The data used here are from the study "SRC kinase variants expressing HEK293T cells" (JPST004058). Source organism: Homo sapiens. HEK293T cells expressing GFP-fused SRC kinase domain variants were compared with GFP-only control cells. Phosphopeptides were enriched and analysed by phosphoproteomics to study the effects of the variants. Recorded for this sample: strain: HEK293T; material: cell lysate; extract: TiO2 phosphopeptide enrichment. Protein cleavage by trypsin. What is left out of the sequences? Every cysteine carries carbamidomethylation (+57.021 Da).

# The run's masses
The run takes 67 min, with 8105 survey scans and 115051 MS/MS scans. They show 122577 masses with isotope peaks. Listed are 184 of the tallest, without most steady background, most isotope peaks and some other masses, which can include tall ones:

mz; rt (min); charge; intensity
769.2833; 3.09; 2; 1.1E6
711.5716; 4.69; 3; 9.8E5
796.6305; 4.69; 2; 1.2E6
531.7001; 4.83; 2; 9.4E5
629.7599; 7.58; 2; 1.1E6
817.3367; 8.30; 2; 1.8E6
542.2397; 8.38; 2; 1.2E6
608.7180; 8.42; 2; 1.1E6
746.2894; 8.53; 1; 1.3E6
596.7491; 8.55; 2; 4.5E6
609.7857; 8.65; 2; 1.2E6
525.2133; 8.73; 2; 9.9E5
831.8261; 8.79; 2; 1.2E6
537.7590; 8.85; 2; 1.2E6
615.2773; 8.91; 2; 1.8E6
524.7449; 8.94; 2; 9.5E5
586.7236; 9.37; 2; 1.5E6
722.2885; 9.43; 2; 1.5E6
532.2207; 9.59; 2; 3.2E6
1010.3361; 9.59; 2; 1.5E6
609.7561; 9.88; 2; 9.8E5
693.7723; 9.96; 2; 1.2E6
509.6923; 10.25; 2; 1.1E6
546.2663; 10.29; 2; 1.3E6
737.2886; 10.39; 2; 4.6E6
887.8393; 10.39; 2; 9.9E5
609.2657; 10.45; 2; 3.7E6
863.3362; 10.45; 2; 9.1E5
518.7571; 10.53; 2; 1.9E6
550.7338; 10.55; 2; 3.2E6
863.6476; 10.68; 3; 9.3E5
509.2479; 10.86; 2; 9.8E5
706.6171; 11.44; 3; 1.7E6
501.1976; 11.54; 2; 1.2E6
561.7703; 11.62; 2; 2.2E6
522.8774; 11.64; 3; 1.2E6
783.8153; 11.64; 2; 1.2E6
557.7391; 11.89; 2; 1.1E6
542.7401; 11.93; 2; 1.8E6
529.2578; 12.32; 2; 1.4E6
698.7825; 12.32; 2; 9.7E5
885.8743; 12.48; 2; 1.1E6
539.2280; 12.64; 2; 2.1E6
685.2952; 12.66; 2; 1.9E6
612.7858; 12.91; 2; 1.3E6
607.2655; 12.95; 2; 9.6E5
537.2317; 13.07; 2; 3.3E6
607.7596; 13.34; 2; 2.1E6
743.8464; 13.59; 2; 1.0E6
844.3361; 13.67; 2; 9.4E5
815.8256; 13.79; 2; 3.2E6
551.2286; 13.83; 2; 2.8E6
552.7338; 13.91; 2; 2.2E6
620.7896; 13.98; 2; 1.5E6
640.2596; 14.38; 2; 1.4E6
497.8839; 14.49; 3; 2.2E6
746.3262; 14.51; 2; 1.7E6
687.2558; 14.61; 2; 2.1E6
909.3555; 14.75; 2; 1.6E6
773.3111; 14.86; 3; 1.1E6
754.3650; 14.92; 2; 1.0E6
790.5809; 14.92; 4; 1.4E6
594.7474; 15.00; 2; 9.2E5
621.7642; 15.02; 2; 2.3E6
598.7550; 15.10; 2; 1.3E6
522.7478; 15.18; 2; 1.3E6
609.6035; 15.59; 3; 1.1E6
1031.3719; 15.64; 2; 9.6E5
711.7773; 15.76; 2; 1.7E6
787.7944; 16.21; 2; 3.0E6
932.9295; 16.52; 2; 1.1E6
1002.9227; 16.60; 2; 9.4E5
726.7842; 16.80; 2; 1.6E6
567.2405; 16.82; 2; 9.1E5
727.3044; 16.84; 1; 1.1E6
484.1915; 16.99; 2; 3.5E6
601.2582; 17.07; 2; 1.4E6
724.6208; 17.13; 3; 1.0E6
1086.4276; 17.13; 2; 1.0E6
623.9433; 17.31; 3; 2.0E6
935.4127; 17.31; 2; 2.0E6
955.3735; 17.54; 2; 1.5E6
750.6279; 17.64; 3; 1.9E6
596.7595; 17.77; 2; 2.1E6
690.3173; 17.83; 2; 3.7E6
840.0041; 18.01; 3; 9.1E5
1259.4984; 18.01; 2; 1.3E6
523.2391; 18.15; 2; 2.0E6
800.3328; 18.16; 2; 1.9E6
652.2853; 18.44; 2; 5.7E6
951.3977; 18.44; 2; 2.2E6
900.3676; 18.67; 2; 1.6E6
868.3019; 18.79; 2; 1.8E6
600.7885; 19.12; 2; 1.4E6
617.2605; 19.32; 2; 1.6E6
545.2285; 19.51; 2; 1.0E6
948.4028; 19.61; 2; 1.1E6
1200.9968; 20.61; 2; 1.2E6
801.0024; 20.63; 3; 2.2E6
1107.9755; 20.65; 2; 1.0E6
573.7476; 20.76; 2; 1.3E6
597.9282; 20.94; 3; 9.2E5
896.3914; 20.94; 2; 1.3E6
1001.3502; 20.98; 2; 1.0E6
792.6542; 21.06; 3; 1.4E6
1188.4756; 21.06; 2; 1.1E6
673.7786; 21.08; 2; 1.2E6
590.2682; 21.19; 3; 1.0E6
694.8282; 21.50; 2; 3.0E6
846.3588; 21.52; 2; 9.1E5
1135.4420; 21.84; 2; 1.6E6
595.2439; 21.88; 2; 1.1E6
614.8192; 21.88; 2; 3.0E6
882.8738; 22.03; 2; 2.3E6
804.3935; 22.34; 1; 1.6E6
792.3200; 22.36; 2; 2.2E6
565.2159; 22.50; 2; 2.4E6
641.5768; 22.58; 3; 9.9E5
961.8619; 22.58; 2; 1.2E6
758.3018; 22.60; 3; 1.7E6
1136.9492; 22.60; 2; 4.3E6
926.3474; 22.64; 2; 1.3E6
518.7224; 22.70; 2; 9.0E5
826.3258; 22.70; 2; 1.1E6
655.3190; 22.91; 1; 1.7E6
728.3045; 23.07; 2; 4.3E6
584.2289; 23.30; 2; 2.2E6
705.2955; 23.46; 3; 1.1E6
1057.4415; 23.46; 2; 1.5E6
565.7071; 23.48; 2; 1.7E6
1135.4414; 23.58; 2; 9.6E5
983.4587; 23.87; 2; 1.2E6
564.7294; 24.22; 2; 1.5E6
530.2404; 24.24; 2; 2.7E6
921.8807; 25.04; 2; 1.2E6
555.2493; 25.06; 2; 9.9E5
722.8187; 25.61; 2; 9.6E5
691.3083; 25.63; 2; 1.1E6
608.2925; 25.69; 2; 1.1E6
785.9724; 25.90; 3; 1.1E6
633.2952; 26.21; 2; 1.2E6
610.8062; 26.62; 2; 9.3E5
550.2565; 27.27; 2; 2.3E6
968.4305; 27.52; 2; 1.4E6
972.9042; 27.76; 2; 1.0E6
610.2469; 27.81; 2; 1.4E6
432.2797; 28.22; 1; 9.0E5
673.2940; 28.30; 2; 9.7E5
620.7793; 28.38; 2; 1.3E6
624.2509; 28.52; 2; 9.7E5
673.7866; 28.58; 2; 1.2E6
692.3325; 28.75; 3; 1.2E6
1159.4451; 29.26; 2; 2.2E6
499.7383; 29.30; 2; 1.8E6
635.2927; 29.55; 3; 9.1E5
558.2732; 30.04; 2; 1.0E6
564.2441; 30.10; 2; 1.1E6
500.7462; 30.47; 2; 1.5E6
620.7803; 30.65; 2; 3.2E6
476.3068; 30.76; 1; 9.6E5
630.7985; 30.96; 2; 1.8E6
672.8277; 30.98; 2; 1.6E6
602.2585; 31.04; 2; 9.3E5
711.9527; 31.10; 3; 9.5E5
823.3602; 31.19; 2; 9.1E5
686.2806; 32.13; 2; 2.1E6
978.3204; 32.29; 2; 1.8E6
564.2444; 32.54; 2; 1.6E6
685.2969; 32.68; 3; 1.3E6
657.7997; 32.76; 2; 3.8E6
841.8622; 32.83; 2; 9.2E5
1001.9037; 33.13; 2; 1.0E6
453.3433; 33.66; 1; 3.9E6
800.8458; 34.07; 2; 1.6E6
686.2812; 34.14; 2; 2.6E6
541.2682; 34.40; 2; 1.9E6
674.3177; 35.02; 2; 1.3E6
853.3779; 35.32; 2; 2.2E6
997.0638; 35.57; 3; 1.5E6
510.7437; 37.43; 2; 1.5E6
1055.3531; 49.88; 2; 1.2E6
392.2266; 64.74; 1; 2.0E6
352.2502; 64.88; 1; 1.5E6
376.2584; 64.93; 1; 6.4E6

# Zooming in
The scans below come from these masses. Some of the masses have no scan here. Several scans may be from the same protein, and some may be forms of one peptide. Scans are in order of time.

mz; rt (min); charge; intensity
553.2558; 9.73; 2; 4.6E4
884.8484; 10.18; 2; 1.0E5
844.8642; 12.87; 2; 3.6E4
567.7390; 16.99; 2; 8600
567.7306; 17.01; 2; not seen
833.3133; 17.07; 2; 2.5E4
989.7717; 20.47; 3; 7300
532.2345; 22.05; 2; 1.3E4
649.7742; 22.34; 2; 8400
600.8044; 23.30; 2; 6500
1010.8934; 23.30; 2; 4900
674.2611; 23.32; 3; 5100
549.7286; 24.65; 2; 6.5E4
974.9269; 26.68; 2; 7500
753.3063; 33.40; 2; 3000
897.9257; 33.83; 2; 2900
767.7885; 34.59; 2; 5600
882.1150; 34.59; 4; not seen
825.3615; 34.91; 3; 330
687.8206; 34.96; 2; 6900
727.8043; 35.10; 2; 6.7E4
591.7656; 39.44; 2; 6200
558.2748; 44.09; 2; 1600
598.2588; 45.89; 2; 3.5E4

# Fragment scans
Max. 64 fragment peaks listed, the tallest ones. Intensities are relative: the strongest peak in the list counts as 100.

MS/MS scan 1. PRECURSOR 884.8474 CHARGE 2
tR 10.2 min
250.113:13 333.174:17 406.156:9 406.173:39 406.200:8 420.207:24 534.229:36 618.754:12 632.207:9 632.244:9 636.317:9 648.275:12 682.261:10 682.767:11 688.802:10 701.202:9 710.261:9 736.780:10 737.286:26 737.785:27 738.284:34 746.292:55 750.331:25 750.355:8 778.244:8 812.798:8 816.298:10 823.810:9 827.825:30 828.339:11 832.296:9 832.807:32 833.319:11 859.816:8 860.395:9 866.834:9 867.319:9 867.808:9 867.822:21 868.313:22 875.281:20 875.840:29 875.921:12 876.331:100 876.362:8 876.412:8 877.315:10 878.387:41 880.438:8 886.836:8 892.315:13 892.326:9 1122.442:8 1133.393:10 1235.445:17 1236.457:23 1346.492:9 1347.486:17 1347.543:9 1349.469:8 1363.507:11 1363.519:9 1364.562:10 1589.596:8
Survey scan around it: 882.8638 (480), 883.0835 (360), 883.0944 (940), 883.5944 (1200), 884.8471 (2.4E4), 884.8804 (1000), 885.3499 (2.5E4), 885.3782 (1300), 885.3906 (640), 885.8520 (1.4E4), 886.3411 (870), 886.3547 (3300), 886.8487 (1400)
Ion assignments: y3 at 333.17; y4 at 420.21; y7 at 750.33; y8 at 878.39; y10 at 1235.45; y11 at 1363.52; y11++ at 682.26; y12++ at 746.29; y13++ at 827.83; b3 at 406.17; b4 at 534.23; b5 at 648.28; b8 at 1133.39; b10 at 1349.47; y11-NH3 at 1346.49; y12-H2O++ at 737.29; y12-NH3++ at 737.79; prec-H2O++ at 875.84; prec-NH3++ at 876.33; y11++ isotope at 682.77; y12-NH3++ isotope at 738.28; y10 isotope at 1236.46
Potential peptides: {"NYQQNY[Phospho]QNSESGEK": "confident"}

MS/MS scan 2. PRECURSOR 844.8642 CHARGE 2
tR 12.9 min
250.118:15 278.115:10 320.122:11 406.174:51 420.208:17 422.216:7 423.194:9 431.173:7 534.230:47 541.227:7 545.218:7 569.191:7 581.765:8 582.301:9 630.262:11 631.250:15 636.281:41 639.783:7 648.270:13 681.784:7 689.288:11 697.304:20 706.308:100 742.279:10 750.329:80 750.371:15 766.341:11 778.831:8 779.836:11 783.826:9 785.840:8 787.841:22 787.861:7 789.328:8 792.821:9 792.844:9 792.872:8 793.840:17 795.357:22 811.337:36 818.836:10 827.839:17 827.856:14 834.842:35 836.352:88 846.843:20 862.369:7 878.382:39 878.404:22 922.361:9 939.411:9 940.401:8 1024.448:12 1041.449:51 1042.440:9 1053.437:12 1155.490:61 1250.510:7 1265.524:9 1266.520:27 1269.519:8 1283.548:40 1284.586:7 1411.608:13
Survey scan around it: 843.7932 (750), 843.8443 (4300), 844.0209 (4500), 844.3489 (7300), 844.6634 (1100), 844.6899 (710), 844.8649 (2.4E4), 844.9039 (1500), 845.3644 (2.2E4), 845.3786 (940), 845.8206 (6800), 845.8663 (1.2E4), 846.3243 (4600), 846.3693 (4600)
Against scan 1, this peptide measures about 79.97 Da lighter. Recurring here: that scan's b3, b4, b5, y4, y7 and y8. Moved by the same mass, divided by the ion's charge: scan 1's b8 to 1053.44, b10 to 1269.52, y10 to 1155.49, y11 to 1283.55, y12++ to 706.31.
Ion assignments: y4 at 420.21; y6 at 636.28; y7 at 750.33; y8 at 878.38; y9 at 1041.45; y10 at 1155.49; y11 at 1283.55; y12 at 1411.61; y12++ at 706.31; y13++ at 787.84; b2 at 278.12; b3 at 406.17; b4 at 534.23; b5 at 648.27; b6 at 811.34; b8 at 1053.44; b10 at 1269.52; y11-H2O at 1265.52; y11-NH3 at 1266.52; y12-H2O++ at 697.30; y13-H2O++ at 778.83; b5-H2O at 630.26; b5-NH3 at 631.25; b7-NH3 at 922.36; a2 at 250.12; prec-NH3++ at 836.35
Potential peptides: {"NYQQNYQNSESGEK": "confident"}

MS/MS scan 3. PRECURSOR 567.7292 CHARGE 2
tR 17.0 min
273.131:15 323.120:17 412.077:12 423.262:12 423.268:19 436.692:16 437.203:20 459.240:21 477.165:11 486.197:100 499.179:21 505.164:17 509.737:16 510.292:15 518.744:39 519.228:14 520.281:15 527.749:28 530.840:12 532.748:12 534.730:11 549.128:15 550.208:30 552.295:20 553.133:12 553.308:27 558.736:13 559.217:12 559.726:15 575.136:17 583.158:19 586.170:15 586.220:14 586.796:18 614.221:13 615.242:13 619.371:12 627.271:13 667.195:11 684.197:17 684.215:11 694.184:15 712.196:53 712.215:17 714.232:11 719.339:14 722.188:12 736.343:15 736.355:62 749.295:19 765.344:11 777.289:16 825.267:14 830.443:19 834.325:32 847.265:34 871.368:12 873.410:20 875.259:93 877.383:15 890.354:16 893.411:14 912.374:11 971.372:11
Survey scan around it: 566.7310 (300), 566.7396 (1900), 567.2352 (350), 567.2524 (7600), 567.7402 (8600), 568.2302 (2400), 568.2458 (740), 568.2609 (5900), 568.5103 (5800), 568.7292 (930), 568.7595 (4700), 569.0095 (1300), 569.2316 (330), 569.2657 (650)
Ion assignments: y3 at 423.26; y4 at 552.30; y6 at 834.33; y7 at 971.37; y7++ at 486.20; b4 at 583.16; b5 at 712.20; b6 at 875.26; y6-H3PO4 at 736.36; y7-H3PO4 at 873.41; y7-H3PO4++ at 437.20; b5-H3PO4 at 614.22; b5-H2O at 694.18; b6-H3PO4 at 777.29; b7-H3PO4 at 890.35; a2 at 273.13; a5 at 684.20; a6 at 847.27; prec-H3PO4++ at 518.74; prec-NH3++ at 559.22; S[Phospho]DE internal at 412.08; S[Phospho]DEY internal at 575.14
Potential peptides: {"YHS[Phospho]DEYIK": "confident"}

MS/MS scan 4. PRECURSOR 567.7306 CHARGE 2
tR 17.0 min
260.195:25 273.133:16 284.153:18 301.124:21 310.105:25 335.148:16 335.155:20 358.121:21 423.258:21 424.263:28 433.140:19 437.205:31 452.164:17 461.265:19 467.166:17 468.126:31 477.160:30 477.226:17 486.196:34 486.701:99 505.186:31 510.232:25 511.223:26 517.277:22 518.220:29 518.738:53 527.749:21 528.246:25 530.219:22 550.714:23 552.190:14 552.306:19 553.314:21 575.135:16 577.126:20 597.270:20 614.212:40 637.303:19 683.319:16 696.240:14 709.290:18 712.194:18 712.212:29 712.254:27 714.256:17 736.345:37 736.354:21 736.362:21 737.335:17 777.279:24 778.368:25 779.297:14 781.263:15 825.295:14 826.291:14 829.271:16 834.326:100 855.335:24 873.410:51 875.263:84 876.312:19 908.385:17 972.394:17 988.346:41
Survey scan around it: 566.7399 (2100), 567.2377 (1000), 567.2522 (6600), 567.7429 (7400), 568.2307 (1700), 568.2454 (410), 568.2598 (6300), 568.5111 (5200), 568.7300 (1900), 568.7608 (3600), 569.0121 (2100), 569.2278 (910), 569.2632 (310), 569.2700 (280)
The same precursor as scan 3 and at about the same time. The peaks in common include scan 3's b5, b6, y3, y4, y6 and y7++.
Ion assignments: y2 at 260.20; y3 at 423.26; y4 at 552.31; y6 at 834.33; y7++ at 486.20; b2 at 301.12; b3 at 468.13; b5 at 712.19; b6 at 875.26; b7 at 988.35; y6-H3PO4 at 736.35; y7-H3PO4 at 873.41; y7-H3PO4++ at 437.21; b5-H3PO4 at 614.21; b6-H3PO4 at 777.28; a2 at 273.13; prec-H3PO4++ at 518.74; S[Phospho]DEY internal at 575.14
Potential peptides: {"YHS[Phospho]DEYIK": "confident"}

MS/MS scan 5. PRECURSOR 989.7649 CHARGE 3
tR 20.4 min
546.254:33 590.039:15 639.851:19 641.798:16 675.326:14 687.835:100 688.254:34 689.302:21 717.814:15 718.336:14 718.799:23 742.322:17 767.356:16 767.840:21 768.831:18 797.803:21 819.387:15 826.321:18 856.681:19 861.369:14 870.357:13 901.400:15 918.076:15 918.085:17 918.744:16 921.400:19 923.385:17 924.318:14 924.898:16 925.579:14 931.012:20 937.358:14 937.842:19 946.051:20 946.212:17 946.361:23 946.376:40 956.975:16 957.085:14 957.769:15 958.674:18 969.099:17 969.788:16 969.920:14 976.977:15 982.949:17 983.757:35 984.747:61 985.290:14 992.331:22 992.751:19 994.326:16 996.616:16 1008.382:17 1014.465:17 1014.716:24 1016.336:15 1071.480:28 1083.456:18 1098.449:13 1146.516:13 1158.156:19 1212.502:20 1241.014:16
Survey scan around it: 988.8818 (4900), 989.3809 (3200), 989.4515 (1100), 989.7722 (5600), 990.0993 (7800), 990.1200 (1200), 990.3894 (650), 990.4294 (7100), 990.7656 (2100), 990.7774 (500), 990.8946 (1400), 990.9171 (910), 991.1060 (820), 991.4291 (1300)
Ion assignments: no ion series assigned
Potential peptides: no confident match

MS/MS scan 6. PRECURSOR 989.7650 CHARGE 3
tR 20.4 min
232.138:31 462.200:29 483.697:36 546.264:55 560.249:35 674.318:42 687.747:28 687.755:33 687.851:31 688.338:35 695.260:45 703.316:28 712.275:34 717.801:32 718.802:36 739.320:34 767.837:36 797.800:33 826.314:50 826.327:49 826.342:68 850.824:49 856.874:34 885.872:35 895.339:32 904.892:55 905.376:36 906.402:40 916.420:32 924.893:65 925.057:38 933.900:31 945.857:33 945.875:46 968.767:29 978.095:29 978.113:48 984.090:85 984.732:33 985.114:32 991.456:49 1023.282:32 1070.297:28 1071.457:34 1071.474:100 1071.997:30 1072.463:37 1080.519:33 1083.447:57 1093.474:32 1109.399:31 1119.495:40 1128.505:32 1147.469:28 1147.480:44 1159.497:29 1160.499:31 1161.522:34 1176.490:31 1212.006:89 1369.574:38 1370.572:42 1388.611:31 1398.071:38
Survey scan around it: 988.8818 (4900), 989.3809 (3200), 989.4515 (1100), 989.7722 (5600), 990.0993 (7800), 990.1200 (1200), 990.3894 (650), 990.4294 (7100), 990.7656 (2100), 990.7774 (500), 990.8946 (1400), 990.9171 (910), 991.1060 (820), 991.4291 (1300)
Ion assignments: y2 at 232.14; y5 at 546.26; y7 at 674.32; y9 at 916.42; y12 at 1159.50; y15++ at 767.84; y18++ at 924.89; y21++ at 1071.47; y22++ at 1128.51; b5 at 712.28; b6 at 826.33; b7++ at 462.20; b9 at 1119.50; b9++ at 560.25; b15++ at 904.89; b19++ at 1083.45; b20++ at 1147.48; b5-NH3 at 695.26; b7-H2O at 905.38; prec-NH3+++ at 984.09; y12 isotope at 1160.50
Potential peptides: {"RPQY[Phospho]SNPPVQGEVM[Oxidation]EGADNQGAGEQGR": "probable"}

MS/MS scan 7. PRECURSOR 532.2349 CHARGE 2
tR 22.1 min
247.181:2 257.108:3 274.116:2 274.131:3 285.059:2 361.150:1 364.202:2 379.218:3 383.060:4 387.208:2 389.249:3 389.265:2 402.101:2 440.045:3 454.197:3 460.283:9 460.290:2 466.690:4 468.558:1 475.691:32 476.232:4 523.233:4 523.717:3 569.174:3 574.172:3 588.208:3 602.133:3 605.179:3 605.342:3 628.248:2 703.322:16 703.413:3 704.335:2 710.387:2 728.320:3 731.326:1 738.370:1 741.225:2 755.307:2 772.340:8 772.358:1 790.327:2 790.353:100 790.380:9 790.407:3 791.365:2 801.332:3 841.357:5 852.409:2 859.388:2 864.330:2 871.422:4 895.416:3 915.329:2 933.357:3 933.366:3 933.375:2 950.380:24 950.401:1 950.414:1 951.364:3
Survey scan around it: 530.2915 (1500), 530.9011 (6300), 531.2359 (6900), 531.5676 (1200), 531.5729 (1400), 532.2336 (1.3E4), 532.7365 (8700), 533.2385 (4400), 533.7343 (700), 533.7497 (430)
Ion assignments: y3 at 389.25; y4 at 460.29; y5 at 703.32; y6 at 790.35; y7 at 950.38; y7++ at 475.69; b3 at 361.15; y6-H2O at 772.34; y7-NH3 at 933.36; y7-H2O++ at 466.69; prec-H2O++ at 523.23; prec-NH3++ at 523.72
Potential peptides: {"LCSY[Phospho]ATLR": "confident"}

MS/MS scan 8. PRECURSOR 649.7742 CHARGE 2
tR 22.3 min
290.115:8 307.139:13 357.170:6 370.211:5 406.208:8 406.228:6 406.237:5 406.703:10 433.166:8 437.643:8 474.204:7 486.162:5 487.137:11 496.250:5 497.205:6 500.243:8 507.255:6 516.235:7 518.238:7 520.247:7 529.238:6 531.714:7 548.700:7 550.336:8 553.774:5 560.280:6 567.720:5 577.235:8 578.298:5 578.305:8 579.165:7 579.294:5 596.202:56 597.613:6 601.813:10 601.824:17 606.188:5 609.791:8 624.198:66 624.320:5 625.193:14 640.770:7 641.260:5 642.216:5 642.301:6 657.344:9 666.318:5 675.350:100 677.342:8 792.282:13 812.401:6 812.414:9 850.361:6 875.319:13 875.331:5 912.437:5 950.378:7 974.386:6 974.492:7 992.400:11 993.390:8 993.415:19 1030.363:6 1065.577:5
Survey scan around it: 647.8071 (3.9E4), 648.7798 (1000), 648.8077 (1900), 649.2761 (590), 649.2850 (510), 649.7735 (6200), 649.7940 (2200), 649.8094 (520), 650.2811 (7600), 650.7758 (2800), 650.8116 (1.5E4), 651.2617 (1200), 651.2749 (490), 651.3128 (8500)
Ion assignments: y2 at 307.14; y3 at 406.21; y4 at 507.26; y5 at 578.30; y6 at 675.35; y7 at 812.41; y7++ at 406.70; b3 at 487.14; b4 at 624.20; b6 at 792.28; b8 at 992.40; y2-NH3 at 290.12; y5-H2O at 560.28; y6-H2O at 657.34; b4-H2O at 606.19; b7-H2O at 875.32; b8-H2O at 974.39; b9-H2O++ at 567.72; a4 at 596.20; prec-H2O++ at 640.77; prec-NH3++ at 641.26
Potential peptides: {"Y[Phospho]GWHPATVCK": "confident"}

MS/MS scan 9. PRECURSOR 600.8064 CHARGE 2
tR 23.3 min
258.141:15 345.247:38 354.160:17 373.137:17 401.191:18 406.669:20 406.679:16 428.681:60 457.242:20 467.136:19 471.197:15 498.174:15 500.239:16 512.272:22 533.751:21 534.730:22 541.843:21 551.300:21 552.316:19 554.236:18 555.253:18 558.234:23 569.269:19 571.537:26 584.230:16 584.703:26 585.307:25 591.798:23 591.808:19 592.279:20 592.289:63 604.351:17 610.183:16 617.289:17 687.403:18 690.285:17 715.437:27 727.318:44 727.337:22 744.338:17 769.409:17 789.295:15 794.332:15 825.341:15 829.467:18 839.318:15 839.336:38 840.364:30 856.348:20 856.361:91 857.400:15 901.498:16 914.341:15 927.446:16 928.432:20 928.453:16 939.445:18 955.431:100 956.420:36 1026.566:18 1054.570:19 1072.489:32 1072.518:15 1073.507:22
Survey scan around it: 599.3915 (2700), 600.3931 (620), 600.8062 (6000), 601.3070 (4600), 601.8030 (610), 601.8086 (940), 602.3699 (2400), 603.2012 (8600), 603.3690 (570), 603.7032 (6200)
Ion assignments: y3 at 345.25; y6 at 715.44; y7 at 829.47; y8 at 1072.52; b5 at 727.32; b6 at 856.36; b6++ at 428.68; b7 at 955.43; b6-NH3 at 839.34; prec-H2O++ at 591.80; prec-NH3++ at 592.29
Potential peptides: {"KY[Phospho]NLQEVVK": "confident"}

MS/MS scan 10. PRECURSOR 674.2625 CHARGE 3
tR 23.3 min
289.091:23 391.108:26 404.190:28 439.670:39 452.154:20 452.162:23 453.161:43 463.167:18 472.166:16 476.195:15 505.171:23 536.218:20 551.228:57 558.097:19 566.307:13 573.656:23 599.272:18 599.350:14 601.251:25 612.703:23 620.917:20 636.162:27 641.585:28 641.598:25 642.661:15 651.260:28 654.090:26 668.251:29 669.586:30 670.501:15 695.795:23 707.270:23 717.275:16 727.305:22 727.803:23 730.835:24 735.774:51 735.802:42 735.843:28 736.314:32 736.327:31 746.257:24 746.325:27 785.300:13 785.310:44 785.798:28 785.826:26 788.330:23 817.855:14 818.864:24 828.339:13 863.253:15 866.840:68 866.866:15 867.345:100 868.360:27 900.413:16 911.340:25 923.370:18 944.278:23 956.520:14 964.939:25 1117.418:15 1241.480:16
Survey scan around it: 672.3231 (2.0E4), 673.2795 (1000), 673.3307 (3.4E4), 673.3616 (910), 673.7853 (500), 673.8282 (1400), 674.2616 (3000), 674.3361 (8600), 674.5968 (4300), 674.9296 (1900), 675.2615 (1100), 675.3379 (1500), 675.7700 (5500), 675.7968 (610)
Ion assignments: y11++ at 707.27; y12++ at 735.77; y13++ at 785.31; y14++ at 866.84; y15+++ at 620.92; b2 at 289.09; b3 at 452.16; b4 at 551.23; b12++ at 746.26; y5-H3PO4 at 599.27; y6-H3PO4 at 736.33; y7-H3PO4++ at 404.19; y10-H3PO4++ at 601.25; y14-H3PO4++ at 817.86; prec-H3PO4+++ at 641.60; prec-H2O+++ at 668.25; y14++ isotope at 867.35
Potential peptides: {"CQYVGNCSFAHS[Phospho]PEER": "confident"}

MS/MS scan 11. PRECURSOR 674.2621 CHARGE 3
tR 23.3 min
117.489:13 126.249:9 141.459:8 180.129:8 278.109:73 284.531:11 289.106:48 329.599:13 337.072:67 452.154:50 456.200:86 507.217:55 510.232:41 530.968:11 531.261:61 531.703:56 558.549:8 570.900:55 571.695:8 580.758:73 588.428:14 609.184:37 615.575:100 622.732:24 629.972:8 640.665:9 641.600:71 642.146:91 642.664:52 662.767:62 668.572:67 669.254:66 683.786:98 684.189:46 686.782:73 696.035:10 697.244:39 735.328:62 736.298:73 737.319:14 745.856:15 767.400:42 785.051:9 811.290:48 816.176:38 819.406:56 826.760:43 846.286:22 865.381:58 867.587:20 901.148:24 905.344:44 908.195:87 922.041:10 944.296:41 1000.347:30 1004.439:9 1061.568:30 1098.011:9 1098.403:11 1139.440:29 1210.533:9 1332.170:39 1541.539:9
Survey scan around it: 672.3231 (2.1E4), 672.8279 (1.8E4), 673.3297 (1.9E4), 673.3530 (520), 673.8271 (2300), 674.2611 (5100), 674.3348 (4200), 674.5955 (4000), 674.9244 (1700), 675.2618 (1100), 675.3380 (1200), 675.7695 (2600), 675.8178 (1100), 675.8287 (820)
Ion assignments: y5 at 697.24; y7 at 905.34; y9 at 1139.44; b3 at 452.15; b11++ at 662.77; y12-H3PO4++ at 686.78; b9-H2O at 1098.40; prec-H3PO4+++ at 641.60; prec-NH3+++ at 668.57
Potential peptides: {"CQYVGNCSFAHS[Phospho]PEER": "probable"}

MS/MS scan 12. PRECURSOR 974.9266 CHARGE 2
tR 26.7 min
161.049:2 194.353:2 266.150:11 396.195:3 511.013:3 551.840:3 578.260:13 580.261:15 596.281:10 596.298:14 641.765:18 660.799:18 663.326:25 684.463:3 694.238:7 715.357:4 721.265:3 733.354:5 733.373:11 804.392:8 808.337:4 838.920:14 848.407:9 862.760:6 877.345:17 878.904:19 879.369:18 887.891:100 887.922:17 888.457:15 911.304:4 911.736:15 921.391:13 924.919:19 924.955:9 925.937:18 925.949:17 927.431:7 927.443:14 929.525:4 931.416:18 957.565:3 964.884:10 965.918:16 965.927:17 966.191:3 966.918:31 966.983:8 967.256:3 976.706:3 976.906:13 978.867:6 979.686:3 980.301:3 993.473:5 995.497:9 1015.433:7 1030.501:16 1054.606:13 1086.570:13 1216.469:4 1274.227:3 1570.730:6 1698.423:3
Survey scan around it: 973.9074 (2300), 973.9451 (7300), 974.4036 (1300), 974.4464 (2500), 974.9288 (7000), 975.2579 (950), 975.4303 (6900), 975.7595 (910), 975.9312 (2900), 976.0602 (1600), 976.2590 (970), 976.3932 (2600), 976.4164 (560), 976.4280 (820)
Ion assignments: y6 at 733.35; y7 at 804.39; y9 at 1030.50; y16++ at 887.89; y17++ at 931.42; b7 at 694.24; b12 at 1216.47; y6-H2O at 715.36; y16-H3PO4++ at 838.92; y16-H2O++ at 878.90; y16-NH3++ at 879.37; prec-H3PO4++ at 925.94; prec-H2O++ at 965.92; PPA internal at 266.15
Potential peptides: {"SSPPASS[Phospho]PQPEAPTSSWR": "possible", "SSPPAS[Phospho]SPQPEAPTSSWR": "unlikely"}
Too few site-determining ions to place the modification firmly.

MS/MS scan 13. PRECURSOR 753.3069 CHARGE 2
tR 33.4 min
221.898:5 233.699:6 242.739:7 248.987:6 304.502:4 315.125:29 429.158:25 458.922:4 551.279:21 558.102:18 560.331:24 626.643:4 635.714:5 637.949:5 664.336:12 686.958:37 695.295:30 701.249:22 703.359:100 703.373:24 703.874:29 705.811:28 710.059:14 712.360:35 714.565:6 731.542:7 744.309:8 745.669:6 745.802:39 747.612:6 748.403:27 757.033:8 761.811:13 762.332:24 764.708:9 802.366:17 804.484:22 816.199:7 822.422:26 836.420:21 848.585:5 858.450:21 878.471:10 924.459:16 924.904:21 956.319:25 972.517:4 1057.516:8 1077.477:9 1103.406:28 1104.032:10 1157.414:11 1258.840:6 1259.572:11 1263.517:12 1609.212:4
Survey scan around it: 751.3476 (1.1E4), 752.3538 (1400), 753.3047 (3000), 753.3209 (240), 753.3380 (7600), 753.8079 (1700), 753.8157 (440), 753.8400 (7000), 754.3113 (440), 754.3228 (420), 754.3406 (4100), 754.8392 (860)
Ion assignments: y5 at 664.34; y8 at 1077.48; b3 at 429.16; b7 at 956.32; b8 at 1103.41; prec-H2O++ at 744.31
Potential peptides: {"GKY[Phospho]Y[Phospho]AVNFPMR": "probable"}

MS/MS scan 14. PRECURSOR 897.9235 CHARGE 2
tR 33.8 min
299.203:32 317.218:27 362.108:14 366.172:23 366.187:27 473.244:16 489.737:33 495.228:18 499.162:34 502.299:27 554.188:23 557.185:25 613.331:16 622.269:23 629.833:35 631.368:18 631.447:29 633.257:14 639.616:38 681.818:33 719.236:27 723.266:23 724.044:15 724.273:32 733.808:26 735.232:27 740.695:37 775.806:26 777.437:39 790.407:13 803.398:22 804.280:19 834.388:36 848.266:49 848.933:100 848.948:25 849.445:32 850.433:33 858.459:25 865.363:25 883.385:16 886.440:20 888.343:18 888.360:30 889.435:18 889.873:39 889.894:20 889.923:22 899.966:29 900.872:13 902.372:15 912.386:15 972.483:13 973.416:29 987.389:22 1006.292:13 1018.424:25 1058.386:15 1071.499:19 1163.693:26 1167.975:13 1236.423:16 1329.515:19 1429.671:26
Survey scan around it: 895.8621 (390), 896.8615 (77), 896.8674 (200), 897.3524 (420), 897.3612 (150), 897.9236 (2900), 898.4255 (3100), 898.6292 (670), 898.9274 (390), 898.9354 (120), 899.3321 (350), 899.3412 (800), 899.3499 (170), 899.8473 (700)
Ion assignments: y3 at 317.22; y6 at 502.30; y14 at 1429.67; b3 at 366.17; b6 at 719.24; b9 at 1018.42; y7-NH3 at 613.33; prec-H3PO4++ at 848.93
Potential peptides: {"HEVS[Phospho]GETVVFQGGALGK": "likely", "HEVSGET[Phospho]VVFQGGALGK": "unlikely"}
Too few site-determining ions to place the modification firmly.

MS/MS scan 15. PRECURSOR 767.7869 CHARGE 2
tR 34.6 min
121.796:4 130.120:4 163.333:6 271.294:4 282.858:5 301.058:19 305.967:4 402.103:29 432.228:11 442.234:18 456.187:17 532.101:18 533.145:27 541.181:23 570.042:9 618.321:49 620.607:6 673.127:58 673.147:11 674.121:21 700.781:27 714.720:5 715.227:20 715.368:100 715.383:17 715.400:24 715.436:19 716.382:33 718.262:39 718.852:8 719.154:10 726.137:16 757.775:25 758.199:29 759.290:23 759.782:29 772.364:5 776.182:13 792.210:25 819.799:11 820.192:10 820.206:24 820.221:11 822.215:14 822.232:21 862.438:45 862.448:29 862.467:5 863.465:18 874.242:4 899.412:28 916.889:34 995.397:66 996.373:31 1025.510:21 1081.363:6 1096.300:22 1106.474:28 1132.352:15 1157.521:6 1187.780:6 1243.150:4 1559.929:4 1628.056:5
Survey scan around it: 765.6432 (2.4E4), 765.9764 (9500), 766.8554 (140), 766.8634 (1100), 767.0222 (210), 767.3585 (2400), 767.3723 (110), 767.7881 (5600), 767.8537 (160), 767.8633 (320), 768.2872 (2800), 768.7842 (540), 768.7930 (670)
Ion assignments: y6 at 618.32; y7 at 715.37; y8 at 862.44; b2 at 301.06; b4 at 673.13; b5 at 820.19; b9 at 1132.35; y4-H2O at 442.23; a3 at 402.10
Potential peptides: {"Y[Phospho]GEY[Phospho]FPGTGDLR": "probable"}

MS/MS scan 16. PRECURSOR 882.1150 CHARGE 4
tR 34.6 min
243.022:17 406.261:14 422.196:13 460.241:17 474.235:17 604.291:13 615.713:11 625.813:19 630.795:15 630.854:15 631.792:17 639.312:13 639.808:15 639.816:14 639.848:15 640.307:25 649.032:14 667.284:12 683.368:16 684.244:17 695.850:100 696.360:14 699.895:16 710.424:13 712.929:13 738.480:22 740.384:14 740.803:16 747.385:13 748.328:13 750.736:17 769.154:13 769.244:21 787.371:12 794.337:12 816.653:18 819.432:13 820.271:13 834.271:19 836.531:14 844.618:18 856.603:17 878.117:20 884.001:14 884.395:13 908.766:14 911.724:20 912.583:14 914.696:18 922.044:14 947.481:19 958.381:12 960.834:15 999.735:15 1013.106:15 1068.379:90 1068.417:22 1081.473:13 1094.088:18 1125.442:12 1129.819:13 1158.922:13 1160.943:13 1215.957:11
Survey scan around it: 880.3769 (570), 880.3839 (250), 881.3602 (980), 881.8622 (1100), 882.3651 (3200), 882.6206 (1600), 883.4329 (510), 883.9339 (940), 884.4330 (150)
Ion assignments: y19++ at 1068.38; y22+++ at 816.65; b8 at 819.43; b9 at 947.48; b9++ at 474.24; b12++ at 639.31; b13++ at 695.85; y22-NH3++ at 1215.96; b12-NH3++ at 630.80; b12++ isotope at 639.81; b12++ isotope at 639.82
Potential peptides: {"M[Oxidation]LPHAPGVQMQAIPEDAVHEDS[Phospho]GDEDGEDPDK": "possible"}

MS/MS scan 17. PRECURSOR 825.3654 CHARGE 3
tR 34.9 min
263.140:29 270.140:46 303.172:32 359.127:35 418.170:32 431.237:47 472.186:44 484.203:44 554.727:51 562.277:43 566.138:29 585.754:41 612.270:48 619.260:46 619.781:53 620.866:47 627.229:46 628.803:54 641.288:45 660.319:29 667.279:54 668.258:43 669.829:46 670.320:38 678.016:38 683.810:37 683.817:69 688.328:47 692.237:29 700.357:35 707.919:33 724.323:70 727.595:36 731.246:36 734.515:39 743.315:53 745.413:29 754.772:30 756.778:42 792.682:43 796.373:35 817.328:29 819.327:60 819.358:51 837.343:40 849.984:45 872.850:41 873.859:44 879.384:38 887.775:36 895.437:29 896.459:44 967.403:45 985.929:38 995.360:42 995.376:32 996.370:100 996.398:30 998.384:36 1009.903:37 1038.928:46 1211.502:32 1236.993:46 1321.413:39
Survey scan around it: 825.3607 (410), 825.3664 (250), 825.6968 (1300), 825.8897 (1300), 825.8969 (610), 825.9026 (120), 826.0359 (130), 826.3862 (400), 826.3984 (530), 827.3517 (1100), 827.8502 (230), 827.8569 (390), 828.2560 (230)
Ion assignments: y3 at 303.17; y4 at 431.24; y7++ at 418.17; y8 at 995.36; y9++ at 554.73; y16++ at 1009.90; b6 at 796.37; b7 at 895.44; b9++ at 562.28; b10++ at 619.78; b11++ at 683.82; y7-H2O at 817.33; y11-H2O++ at 667.28; prec-H2O+++ at 819.36
Potential peptides: {"VEVKPY[Phospho]VLDDQLCDECQGAR": "confident"}

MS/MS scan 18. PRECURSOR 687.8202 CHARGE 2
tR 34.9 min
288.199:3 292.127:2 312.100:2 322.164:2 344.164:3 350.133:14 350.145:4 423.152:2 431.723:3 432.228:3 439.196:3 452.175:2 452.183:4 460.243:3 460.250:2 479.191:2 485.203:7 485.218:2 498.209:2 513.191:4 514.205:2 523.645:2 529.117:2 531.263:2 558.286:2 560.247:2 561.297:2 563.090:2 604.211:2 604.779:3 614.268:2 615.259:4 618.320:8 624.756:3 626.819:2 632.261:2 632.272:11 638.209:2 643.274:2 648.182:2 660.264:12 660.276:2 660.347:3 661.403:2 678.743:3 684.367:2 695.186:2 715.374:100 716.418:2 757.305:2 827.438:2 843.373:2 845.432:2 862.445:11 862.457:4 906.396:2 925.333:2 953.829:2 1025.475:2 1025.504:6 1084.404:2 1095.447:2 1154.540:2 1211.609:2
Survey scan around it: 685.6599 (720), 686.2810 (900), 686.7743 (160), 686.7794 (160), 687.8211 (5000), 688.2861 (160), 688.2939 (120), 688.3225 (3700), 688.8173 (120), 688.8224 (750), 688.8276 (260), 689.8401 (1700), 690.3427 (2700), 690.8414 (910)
Relative to scan 15, this peptide measures about 159.93 Da lighter. Recurring here: that scan's y6, y7 and y8. Shifted by that mass: that scan's b4 to 513.19, b5 to 660.26.
Ion assignments: y2 at 288.20; y4 at 460.25; y5 at 561.30; y6 at 618.32; y7 at 715.37; y8 at 862.45; y8++ at 431.72; y9 at 1025.50; y10 at 1154.54; b3 at 350.13; b4 at 513.19; b5 at 660.26; b6 at 757.31; a4 at 485.20; a5 at 632.27
Potential peptides: {"YGEYFPGTGDLR": "confident"}

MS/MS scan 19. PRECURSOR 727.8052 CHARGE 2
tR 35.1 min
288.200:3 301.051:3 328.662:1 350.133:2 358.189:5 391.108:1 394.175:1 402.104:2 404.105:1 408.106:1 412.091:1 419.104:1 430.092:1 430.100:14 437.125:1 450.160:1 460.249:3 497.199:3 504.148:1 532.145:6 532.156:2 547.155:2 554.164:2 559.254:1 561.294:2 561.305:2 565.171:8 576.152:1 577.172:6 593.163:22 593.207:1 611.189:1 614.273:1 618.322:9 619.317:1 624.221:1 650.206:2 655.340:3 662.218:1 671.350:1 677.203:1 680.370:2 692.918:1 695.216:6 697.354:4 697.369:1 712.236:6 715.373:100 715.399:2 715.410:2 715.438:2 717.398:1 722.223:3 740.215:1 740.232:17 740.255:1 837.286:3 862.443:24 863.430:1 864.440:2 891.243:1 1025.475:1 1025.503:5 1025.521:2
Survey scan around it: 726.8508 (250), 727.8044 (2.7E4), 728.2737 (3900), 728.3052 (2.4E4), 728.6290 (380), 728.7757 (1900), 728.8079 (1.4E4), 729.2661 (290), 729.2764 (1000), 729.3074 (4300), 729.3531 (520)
Against scan 15, the neutral mass is about 79.96 Da lighter. The peaks in common include scan 15's y6, y7 and y8. Shifted by that mass: that scan's b4 to 593.16, b5 to 740.23.
Ion assignments: y2 at 288.20; y4 at 460.25; y5 at 561.29; y6 at 618.32; y7 at 715.37; y7++ at 358.19; y8 at 862.44; y9 at 1025.50; b3 at 430.10; b4 at 593.16; b5 at 740.23; b6 at 837.29; y7-H2O at 697.37; b3-H2O at 412.09; b5-H2O at 722.22; a3 at 402.10; a4 at 565.17; a5 at 712.24; GEY internal at 350.13; GEYF internal at 497.20
Potential peptides: {"Y[Phospho]GEYFPGTGDLR": "confident"}

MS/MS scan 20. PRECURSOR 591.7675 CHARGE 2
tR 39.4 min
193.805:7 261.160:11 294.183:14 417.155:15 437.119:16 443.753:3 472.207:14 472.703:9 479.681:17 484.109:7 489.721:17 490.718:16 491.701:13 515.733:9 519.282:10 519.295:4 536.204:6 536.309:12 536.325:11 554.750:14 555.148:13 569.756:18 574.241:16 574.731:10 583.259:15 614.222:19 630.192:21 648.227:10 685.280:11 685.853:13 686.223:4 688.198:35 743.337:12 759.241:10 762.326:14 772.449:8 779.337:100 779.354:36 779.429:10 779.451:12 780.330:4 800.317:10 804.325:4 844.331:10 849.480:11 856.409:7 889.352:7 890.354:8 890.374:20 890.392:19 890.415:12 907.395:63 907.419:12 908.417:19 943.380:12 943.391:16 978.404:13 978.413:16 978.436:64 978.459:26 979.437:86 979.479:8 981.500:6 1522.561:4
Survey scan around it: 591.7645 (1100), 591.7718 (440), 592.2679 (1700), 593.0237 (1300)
Ion assignments: y2 at 294.18; y4 at 536.31; y5 at 779.34; y6 at 907.40; y7 at 978.44; y7++ at 489.72; b7 at 889.35; y4-NH3 at 519.28; y6-NH3 at 890.37; b5-NH3 at 630.19; b6-NH3 at 759.24; prec-NH3++ at 583.26; QY[Phospho]EL internal at 614.22
Potential peptides: {"GFAQY[Phospho]ELFK": "confident"}

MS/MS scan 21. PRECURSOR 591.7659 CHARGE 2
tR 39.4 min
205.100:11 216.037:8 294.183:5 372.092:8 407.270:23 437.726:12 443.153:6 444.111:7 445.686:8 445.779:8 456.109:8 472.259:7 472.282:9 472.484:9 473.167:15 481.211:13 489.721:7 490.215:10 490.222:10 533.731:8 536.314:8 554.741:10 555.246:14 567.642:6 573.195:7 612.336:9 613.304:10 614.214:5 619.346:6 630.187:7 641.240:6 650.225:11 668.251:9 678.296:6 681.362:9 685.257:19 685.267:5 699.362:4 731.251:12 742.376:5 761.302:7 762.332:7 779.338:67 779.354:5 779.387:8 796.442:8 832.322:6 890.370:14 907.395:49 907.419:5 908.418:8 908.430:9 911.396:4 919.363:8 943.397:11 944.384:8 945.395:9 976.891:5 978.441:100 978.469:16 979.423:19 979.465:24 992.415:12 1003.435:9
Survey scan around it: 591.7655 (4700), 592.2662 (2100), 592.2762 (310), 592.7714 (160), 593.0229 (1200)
The same precursor as scan 20 and at about the same time. Recurring here: that scan's y2, y4, y5, y6, y7 and y7++.
Ion assignments: y2 at 294.18; y3 at 407.27; y4 at 536.31; y5 at 779.34; y6 at 907.40; y7 at 978.44; y7++ at 489.72; b2 at 205.10; y6-NH3 at 890.37; y6-NH3++ at 445.69; y7-NH3++ at 481.21; y8-NH3++ at 554.74; b5-NH3 at 630.19; y8-NH3++ isotope at 555.25
Potential peptides: {"GFAQY[Phospho]ELFK": "confident"}

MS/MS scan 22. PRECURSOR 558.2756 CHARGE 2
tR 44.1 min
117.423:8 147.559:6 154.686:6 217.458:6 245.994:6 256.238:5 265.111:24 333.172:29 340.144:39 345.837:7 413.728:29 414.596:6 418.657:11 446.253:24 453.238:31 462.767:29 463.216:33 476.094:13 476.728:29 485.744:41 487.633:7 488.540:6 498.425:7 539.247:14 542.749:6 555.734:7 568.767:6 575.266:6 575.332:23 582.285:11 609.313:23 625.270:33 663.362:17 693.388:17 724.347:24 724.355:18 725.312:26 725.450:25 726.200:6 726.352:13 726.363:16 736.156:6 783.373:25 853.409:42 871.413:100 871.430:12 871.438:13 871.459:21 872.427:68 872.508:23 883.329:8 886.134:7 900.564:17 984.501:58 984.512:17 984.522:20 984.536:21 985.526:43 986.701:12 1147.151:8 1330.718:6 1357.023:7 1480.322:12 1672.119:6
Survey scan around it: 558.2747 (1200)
Ion assignments: y3 at 333.17; y4 at 446.25; y5 at 609.31; y6 at 724.36; y7 at 871.41; y8 at 984.50; b6 at 783.37; y7-H2O at 853.41; DYLA internal at 463.22; LFDY internal at 539.25
Potential peptides: {"MLFDYLADK": "confident"}

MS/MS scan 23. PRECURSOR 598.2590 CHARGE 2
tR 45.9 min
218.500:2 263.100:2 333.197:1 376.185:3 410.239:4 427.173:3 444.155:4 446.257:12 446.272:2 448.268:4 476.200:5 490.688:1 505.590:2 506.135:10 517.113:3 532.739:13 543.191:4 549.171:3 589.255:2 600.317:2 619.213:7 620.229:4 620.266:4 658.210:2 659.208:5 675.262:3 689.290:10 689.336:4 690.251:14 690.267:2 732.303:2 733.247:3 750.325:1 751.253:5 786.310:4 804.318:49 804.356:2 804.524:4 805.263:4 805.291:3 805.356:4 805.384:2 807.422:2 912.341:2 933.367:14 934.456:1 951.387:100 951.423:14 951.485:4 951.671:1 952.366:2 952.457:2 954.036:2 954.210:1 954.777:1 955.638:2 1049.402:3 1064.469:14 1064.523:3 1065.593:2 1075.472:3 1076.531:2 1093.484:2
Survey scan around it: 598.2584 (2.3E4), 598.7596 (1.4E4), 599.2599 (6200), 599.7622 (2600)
Relative to scan 22, the neutral mass is about 79.97 Da heavier. Recurring here: that scan's y4. Moved by the same mass: that scan's y5 to 689.29, y6 to 804.32, y7 to 951.39, y8 to 1064.47.
Ion assignments: y4 at 446.26; y5 at 689.29; y6 at 804.32; y7 at 951.39; y7++ at 476.20; y8 at 1064.47; y8++ at 532.74; b8 at 1049.40; y6-H2O at 786.31; y7-H2O at 933.37; prec-H2O++ at 589.26; FD internal at 263.10; LFD internal at 376.19; FDY[Phospho] internal at 506.14; LFDY[Phospho] internal at 619.21
Potential peptides: {"MLFDY[Phospho]LADK": "confident"}

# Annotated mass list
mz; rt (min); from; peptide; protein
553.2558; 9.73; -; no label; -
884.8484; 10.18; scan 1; NYQQNY[Phospho]QNSESGEK; YBX1
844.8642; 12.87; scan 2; NYQQNYQNSESGEK; YBX1
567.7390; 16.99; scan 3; YHS[Phospho]DEYIK; HDAC2
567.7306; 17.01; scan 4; YHS[Phospho]DEYIK; HDAC2
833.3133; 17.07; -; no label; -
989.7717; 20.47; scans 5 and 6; RPQY[Phospho]SNPPVQGEVM[Oxidation]EGADNQGAGEQGR; YBX1
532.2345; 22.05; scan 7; LCSY[Phospho]ATLR; ZNF516
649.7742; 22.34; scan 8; Y[Phospho]GWHPATVCK; SMAD2 (or a close relative)
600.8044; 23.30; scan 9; KY[Phospho]NLQEVVK; THUMPD1
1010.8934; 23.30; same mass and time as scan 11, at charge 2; CQYVGNCSFAHS[Phospho]PEER; ZC3H7A (or a close relative)
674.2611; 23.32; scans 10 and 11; CQYVGNCSFAHS[Phospho]PEER; ZC3H7A (or a close relative)
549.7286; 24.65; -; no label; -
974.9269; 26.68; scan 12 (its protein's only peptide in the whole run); SSPPASS[Phospho]PQPEAPTSSWR (site uncertain); GRK6 (rests on one peptide)
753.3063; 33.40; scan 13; GKY[Phospho]Y[Phospho]AVNFPMR; HDAC2
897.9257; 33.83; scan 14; HEVS[Phospho]GETVVFQGGALGK (site uncertain); ECPAS
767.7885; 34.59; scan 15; Y[Phospho]GEY[Phospho]FPGTGDLR; HDAC2 (or a close relative)
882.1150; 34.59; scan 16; M[Oxidation]LPHAPGVQMQAIPEDAVHEDS[Phospho]GDEDGEDPDK (uncertain); HDAC2, if the peptide is right
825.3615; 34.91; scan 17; VEVKPY[Phospho]VLDDQLCDECQGAR; CPEB4
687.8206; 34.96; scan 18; YGEYFPGTGDLR; HDAC2 (or a close relative)
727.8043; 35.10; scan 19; Y[Phospho]GEYFPGTGDLR; HDAC2 (or a close relative)
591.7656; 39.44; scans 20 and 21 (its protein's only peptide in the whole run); GFAQY[Phospho]ELFK; ZWILCH (rests on one peptide)
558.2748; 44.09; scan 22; MLFDYLADK; EIF3E
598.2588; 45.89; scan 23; MLFDY[Phospho]LADK; EIF3E

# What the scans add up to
- Scans 1, 2 and 6: 2 peptides of Y-box-binding protein 1 (YBX1, P67809). These scans cover residues 157-170 and 205-231 of its 324 residues.
- Scans 3, 4, 13, 15, 18 and 19: 3 peptides of Histone deacetylase 2 (HDAC2, Q92769). These scans cover residues 68-75, 202-213 and 220-230 of its 488 residues. 1 of the peptides could also come from a close relative. Scan 16 may belong here too.